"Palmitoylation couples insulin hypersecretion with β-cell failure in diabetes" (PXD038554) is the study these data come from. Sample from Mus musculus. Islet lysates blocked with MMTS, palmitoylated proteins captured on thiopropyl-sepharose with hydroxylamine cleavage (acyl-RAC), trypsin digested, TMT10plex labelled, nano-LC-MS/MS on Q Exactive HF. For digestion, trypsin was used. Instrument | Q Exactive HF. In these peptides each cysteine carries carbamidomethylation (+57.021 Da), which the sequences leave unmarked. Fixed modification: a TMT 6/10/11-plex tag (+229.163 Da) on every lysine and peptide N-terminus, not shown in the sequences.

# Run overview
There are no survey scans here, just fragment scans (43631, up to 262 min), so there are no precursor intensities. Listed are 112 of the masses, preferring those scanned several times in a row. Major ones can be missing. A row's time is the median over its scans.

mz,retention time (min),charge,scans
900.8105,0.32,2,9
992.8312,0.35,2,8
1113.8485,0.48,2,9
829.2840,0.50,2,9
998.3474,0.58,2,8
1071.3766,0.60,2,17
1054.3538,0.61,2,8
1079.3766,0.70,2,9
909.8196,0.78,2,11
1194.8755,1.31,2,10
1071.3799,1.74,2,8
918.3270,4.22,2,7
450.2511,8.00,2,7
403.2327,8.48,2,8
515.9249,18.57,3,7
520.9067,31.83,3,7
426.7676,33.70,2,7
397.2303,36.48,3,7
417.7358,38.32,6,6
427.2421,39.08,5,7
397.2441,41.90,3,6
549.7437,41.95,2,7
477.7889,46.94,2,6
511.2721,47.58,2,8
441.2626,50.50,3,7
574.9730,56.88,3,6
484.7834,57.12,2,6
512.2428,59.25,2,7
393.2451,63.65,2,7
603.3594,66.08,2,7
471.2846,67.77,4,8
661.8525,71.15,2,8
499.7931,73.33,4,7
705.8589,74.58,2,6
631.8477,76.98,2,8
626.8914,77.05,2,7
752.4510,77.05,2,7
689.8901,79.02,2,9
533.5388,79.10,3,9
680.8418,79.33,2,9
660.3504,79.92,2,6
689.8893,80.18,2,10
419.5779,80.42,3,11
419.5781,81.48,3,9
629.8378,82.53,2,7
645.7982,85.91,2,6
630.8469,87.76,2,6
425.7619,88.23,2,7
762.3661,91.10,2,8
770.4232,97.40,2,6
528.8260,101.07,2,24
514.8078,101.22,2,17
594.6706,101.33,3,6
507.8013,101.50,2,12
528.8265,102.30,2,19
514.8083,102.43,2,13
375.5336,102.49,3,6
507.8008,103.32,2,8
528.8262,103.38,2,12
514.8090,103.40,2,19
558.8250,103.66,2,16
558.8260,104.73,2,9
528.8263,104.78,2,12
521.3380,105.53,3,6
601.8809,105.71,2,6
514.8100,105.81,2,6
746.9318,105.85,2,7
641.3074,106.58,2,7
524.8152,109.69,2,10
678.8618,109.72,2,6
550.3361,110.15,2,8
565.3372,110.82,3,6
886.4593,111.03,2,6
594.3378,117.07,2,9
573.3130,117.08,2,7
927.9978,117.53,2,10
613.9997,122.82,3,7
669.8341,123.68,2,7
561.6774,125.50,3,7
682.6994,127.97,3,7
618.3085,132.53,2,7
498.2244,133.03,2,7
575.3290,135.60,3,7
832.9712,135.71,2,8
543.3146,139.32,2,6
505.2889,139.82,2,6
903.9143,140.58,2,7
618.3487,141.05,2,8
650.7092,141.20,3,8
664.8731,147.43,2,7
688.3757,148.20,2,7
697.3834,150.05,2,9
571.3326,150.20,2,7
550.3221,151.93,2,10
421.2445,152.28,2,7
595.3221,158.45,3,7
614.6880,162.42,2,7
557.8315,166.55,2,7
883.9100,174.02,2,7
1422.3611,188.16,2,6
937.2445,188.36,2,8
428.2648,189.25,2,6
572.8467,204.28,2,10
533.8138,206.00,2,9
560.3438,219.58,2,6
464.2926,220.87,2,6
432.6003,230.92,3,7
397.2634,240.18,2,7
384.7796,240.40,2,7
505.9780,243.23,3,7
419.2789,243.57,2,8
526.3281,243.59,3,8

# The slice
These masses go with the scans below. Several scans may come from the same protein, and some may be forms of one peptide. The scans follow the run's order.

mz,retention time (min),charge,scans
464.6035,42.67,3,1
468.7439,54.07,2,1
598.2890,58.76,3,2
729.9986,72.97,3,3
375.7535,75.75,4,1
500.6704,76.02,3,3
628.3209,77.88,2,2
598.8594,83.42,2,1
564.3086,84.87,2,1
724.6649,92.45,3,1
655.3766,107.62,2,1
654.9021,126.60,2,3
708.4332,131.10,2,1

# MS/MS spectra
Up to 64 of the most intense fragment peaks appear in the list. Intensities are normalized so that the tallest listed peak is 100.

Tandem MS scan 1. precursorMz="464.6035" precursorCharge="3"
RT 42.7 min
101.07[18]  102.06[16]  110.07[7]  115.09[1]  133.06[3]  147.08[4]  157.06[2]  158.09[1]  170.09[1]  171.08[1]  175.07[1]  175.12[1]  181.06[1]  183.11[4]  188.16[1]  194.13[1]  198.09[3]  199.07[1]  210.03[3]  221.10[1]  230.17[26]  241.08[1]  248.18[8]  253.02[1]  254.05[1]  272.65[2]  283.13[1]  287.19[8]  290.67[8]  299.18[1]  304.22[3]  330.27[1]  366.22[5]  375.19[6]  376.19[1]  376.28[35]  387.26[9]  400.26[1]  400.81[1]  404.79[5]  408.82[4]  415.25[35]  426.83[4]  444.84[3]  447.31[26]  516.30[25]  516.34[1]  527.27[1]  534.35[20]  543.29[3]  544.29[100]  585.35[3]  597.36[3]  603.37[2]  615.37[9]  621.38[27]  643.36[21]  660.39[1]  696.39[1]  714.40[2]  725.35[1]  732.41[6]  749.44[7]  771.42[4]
ID: GQEVQSSAK
Certainty: secure
Peak annotations:
101.07  immonium Q
102.06  immonium E
147.08  int. SS-CO
157.06  int. SS-H2O
175.07  int. SS
230.17  cleaved tag
287.19  b1
366.22  y5-H2O++
376.28  y1
387.26  a2
415.25  b2
447.31  y2
516.30  a3
516.34  y3-H2O
527.27  b3-NH3
534.35  y3
544.29  b3
603.37  y4-H2O
615.37  a4
621.38  y4
643.36  b4
732.41  y5-NH3
749.44  y5
771.42  b5

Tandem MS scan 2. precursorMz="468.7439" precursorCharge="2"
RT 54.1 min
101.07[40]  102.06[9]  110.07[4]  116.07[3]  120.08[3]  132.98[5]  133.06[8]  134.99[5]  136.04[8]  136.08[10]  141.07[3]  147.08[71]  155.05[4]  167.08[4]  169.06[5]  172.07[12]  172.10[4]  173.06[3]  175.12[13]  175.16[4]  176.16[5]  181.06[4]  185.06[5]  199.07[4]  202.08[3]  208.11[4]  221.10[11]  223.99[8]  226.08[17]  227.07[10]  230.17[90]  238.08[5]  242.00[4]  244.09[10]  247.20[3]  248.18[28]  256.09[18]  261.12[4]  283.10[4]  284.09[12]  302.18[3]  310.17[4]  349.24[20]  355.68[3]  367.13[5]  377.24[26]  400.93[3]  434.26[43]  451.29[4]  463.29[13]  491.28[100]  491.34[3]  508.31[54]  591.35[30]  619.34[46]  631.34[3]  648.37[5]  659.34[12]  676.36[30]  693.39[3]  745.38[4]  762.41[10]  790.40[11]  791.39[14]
ID: FGGQGNQ
Certainty: secure
Peak annotations:
101.07  immonium Q
120.08  immonium F
147.08  y1
172.07  int. GN
230.17  cleaved tag
244.09  y2-NH3
261.12  y2
349.24  a1
377.24  b1
434.26  b2
463.29  a3
491.28  b3
591.35  a4
619.34  b4
648.37  a5
659.34  b5-NH3
676.36  b5
762.41  a6
790.40  b6

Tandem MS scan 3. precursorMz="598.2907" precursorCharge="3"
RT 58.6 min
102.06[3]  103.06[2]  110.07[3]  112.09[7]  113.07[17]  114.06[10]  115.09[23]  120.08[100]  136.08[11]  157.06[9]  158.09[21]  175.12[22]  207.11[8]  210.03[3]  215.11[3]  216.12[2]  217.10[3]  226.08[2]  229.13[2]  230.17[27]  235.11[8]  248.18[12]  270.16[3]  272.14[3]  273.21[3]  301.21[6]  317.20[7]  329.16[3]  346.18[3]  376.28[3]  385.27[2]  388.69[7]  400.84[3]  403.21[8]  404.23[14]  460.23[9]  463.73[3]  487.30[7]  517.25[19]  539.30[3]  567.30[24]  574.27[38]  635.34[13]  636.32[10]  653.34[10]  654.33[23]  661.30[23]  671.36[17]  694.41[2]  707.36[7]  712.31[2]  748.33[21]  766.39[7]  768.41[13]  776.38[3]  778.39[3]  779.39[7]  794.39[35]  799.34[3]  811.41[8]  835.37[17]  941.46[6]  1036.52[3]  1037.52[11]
ID: SSYSRFSSSGGGGGGGR via the M+1 peak
Certainty: secure
Peak annotations:
112.09  immonium R-NH3
120.08  immonium F
136.08  immonium Y
158.09  y1-NH3
175.12  y1
207.11  int. FS-CO
215.11  y2-NH3
217.10  int. FS-H2O
230.17  cleaved tag
235.11  int. FS
272.14  y3-NH3
317.20  b1
329.16  y4-NH3
346.18  y4
403.21  y5
404.23  b2
460.23  y6
517.25  y7
539.30  a3
567.30  b3
574.27  y8
636.32  b4-H2O
654.33  b4
661.30  y9
748.33  y10
835.37  y11

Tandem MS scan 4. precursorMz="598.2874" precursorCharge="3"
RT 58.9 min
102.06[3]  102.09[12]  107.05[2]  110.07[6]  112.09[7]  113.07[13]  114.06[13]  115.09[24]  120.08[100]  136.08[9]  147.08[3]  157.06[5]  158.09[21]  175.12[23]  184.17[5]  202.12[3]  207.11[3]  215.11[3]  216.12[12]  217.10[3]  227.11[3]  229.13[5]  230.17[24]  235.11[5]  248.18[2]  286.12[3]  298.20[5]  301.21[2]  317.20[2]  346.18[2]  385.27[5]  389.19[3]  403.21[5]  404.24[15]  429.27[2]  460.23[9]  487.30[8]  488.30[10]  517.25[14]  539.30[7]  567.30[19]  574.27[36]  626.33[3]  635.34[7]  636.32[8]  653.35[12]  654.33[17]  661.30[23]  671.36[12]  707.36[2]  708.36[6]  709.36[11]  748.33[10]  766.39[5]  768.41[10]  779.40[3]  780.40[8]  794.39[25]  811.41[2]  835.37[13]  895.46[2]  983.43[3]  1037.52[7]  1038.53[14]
ID: SSYSRFSSSGGGGGGGR via the M+1 peak
Certainty: probable
Peak annotations:
112.09  immonium R-NH3
120.08  immonium F
136.08  immonium Y
158.09  y1-NH3
175.12  y1
207.11  int. FS-CO
215.11  y2-NH3
217.10  int. FS-H2O
230.17  cleaved tag
235.11  int. FS
317.20  b1
346.18  y4
403.21  y5
404.24  b2
460.23  y6
517.25  y7
539.30  a3
567.30  b3
574.27  y8
626.33  a4
636.32  b4-H2O
654.33  b4
661.30  y9
748.33  y10
835.37  y11

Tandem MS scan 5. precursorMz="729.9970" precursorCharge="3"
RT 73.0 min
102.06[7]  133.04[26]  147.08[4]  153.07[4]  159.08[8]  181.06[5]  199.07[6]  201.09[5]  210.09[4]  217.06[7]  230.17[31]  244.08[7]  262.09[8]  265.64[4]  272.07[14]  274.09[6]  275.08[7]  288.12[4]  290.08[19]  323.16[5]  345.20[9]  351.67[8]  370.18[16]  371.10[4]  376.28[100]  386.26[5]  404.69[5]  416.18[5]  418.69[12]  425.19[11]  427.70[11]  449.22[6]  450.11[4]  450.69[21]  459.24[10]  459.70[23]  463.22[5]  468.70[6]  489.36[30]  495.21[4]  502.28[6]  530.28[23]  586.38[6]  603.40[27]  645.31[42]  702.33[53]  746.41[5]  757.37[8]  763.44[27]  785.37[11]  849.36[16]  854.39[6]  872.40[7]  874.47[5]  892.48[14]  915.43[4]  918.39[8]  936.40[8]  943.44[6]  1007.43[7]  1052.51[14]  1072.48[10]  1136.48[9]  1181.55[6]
ID: DGGADGM[+15.9949]SAECECNIK
Certainty: secure
Peak annotations:
102.06  immonium E
133.04  immonium C(cam)
159.08  int. SA
201.09  int. AE
230.17  cleaved tag
262.09  int. EC-CO
272.07  int. EC-H2O
275.08  int. CN
288.12  int. SAE
290.08  int. EC
345.20  b1
376.28  y1
450.11  int. CEC
459.24  b3
489.36  y2
502.28  a4
530.28  b4
586.38  y3-NH3
603.40  y3
645.31  b5
702.33  b6
746.41  y4-NH3
763.44  y4
785.37  b7-CH4SO
849.36  b7
872.40  b8-CH4SO
874.47  y5-H2O
892.48  y5
918.39  b8-H2O
936.40  b8
943.44  b9-CH4SO
1007.43  b9
1052.51  y6
1072.48  b10-CH4SO
1136.48  b10
1181.55  y7

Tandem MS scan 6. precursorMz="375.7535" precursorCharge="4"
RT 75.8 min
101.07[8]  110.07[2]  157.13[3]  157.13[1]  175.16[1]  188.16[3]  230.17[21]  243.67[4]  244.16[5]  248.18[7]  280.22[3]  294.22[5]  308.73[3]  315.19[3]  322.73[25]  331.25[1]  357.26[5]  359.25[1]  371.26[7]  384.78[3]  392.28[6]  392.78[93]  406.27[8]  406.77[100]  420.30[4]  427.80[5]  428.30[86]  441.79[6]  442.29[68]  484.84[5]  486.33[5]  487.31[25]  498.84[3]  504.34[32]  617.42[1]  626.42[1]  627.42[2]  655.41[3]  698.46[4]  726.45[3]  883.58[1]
ID: KGPAAIQK
Certainty: secure
Peak annotations:
101.07  immonium Q
230.17  cleaved tag
244.16  y2-NH3++
294.22  b1++
322.73  b2++
359.25  y1-NH3
371.26  b3++
406.77  b4++
442.29  b5++
486.33  y2-H2O
487.31  y2-NH3
498.84  b6++
504.34  y2
617.42  y3
627.42  b2-NH3
883.58  b5

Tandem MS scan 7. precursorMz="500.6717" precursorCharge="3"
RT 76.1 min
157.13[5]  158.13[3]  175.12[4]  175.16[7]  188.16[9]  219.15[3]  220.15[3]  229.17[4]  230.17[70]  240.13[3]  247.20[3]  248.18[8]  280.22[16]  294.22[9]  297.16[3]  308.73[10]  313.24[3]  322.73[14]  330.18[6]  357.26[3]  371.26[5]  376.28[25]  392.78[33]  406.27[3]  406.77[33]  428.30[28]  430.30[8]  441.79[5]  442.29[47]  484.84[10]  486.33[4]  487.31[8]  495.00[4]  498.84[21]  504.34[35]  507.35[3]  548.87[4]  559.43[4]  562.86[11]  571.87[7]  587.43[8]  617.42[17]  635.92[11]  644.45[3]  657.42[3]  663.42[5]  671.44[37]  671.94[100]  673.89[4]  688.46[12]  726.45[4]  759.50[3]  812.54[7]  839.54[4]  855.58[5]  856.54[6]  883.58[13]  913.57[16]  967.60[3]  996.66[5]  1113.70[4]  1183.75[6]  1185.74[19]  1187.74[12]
Same neutral mass as scan 6, at another charge and at about the same time. The peaks in common include scan 6's b2++, b3++, b4++, b5, b5++, b6++, y2 and y3.
ID: KGPAAIQK
Certainty: secure
Peak annotations:
230.17  cleaved tag
240.13  int. PAA
294.22  b1++
297.16  int. GPAA
322.73  b2++
371.26  b3++
376.28  y1
406.77  b4++
442.29  b5++
486.33  y2-H2O
487.31  y2-NH3
495.00  parent-NH3+++
498.84  b6++
504.34  y2
559.43  a1
562.86  b7++
587.43  b1
617.42  y3
644.45  b2
671.44  y4-NH3
688.46  y4
759.50  y5
812.54  b4
855.58  a5
883.58  b5
913.57  y7
996.66  b6

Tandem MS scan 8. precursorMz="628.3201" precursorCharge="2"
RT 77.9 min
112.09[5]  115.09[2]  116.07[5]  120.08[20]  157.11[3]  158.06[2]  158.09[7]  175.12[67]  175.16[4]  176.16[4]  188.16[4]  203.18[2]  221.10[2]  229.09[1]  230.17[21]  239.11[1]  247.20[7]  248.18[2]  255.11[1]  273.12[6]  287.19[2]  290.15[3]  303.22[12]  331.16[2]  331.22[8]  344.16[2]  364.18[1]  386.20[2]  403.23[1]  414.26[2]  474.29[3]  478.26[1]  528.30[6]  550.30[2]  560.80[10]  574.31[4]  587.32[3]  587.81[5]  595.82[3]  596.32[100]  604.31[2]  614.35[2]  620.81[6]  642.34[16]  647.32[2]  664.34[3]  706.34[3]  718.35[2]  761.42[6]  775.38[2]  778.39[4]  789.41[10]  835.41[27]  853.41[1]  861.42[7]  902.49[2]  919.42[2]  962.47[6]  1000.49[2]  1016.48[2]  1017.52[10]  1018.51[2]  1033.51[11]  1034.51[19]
ID: TM[+15.9949]NNFLDR
Certainty: secure
Peak annotations:
112.09  immonium R-NH3
120.08  immonium F
157.11  y1-H2O
158.09  y1-NH3
175.12  y1
230.17  cleaved tag
273.12  y2-NH3
290.15  y2
303.22  a1
331.22  b1
386.20  y3-NH3
403.23  y3
414.26  b2-CH4SO
478.26  b2
528.30  b3-CH4SO
550.30  y4
596.32  parent-CH4SO++
642.34  b4-CH4SO
647.32  y5-NH3
664.34  y5
706.34  b4
778.39  y6
789.41  b5-CH4SO
835.41  b5-H2O
853.41  b5
861.42  y7-CH4SO
902.49  b6-CH4SO
1017.52  b7-CH4SO

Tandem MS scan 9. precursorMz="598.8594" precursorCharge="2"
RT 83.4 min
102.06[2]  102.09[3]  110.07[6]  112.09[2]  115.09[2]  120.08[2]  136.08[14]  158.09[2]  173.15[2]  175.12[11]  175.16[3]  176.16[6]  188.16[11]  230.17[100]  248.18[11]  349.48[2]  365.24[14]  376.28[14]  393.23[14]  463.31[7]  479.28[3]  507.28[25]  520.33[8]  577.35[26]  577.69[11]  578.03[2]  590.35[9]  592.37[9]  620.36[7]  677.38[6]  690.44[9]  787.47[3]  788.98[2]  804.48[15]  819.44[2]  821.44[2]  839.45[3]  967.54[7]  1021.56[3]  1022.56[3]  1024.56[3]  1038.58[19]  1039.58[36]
ID: YNLGGSK
Certainty: secure
Peak annotations:
136.08  immonium Y
230.17  cleaved tag
365.24  a1
376.28  y1
393.23  b1
463.31  y2
479.28  a2
507.28  b2
520.33  y3
577.35  y4
590.35  parent-NH3++
592.37  a3
620.36  b3
677.38  b4
690.44  y5
804.48  y6
821.44  b6

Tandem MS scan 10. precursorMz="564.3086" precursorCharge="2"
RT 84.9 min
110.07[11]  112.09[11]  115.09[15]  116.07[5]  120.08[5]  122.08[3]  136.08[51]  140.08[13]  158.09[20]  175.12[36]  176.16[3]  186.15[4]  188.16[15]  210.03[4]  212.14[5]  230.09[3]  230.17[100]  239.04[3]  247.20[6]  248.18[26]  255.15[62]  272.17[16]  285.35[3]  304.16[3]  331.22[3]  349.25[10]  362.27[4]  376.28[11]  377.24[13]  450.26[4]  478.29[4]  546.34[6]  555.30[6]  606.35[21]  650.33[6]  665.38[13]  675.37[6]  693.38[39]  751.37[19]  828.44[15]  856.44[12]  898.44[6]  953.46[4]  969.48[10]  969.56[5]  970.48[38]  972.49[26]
ID: FTAGSYPR
Certainty: secure
Source protein: Syncollin (Sycn, Q8VCK7)
Peak annotations:
112.09  immonium R-NH3
120.08  immonium F
136.08  immonium Y
158.09  y1-NH3
175.12  y1
230.17  cleaved tag
255.15  y2-NH3
272.17  y2
349.25  a1
377.24  b1
478.29  b2
555.30  parent-H2O++
606.35  b4
650.33  y6
665.38  a5
675.37  b5-H2O
693.38  b5
751.37  y7
828.44  a6
856.44  b6

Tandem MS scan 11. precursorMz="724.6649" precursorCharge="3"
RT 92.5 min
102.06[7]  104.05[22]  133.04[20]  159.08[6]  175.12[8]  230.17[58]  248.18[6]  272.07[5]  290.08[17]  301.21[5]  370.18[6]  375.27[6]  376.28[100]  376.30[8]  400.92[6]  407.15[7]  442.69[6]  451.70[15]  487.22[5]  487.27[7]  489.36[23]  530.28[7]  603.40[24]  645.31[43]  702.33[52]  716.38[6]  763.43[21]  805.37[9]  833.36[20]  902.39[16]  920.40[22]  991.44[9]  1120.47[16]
Against scan 5, this peptide measures about 16.00 Da lighter. Shared peaks include that scan's b4, b5, b6, y1, y2, y3 and y4. Shifted by that mass: scan 5's b7 to 833.36, b8 to 920.40, b9 to 991.44, b10 to 1120.47.
ID: DGGADGMSAECECNIK
Certainty: secure
Peak annotations:
102.06  immonium E
104.05  immonium M
133.04  immonium C(cam)
159.08  int. SA
230.17  cleaved tag
272.07  int. EC-H2O
290.08  int. EC
376.28  y1
489.36  y2
530.28  b4
603.40  y3
645.31  b5
702.33  b6
763.43  y4
805.37  a7
833.36  b7
902.39  b8-H2O
920.40  b8
991.44  b9
1120.47  b10

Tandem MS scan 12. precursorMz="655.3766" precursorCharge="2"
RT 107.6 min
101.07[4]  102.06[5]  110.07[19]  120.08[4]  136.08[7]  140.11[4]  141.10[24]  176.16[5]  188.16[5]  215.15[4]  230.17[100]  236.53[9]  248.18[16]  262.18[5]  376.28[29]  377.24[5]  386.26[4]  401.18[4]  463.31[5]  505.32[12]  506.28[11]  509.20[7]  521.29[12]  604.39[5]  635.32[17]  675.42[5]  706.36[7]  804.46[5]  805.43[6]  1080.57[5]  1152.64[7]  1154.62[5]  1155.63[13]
ID: FEEAVEK
Certainty: secure
Source protein: Coatomer subunit alpha (Copa, Q8CIE6)
Peak annotations:
102.06  immonium E
120.08  immonium F
230.17  cleaved tag
376.28  y1
377.24  b1
505.32  y2
506.28  b2
604.39  y3
635.32  b3
675.42  y4
706.36  b4
805.43  b5

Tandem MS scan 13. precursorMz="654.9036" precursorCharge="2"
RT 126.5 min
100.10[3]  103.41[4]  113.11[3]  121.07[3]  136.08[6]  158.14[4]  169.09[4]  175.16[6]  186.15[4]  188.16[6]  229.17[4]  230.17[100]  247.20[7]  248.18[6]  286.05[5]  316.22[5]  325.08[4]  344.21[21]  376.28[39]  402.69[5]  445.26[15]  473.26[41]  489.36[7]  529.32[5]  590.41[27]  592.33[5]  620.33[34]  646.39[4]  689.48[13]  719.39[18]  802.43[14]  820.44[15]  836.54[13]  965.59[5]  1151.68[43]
ID: NEFVTLK
Certainty: uncertain
Alternatives: NEFVTIK (uncertain)
The sequence fits with Ile and with Leu.
Peak annotations (first sequence):
230.17  cleaved tag
316.22  a1
344.21  b1
376.28  y1
445.26  a2
473.26  b2
489.36  y2
590.41  y3
592.33  a3
620.33  b3
646.39  parent-NH3++
689.48  y4
719.39  b4
802.43  b5-H2O
820.44  b5
836.54  y5
965.59  y6

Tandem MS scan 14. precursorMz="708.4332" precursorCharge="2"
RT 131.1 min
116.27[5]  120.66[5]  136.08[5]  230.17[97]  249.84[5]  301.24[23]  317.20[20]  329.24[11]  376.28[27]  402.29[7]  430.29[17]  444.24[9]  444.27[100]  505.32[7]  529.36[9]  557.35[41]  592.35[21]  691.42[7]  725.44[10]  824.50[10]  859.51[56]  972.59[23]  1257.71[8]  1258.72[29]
ID: VDLPAVSEK
Certainty: secure
Source protein: Pyruvate kinase PKM (Pkm, P52480)
Peak annotations:
230.17  cleaved tag
301.24  a1
329.24  b1
376.28  y1
444.27  b2
505.32  y2
529.36  a3
557.35  b3
592.35  y3
691.42  y4
725.44  b5
824.50  b6
859.51  y6
972.59  y7

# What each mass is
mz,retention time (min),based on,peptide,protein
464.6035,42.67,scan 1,GQEVQSSAK,-
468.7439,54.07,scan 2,FGGQGNQ,-
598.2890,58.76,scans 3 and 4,SSYSRFSSSGGGGGGGR via the M+1 peak,-
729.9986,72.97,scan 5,DGGADGM[+15.9949]SAECECNIK,-
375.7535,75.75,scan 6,KGPAAIQK,-
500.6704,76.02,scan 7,KGPAAIQK,-
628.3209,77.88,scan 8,TM[+15.9949]NNFLDR,-
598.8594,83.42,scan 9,YNLGGSK,-
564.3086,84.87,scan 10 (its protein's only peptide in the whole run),FTAGSYPR,Sycn (rests on one peptide)
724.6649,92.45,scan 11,DGGADGMSAECECNIK,-
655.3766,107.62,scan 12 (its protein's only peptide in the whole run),FEEAVEK,Copa (rests on one peptide)
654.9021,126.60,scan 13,NEFVTLK (I or L uncertain),-
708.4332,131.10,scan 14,VDLPAVSEK,Pkm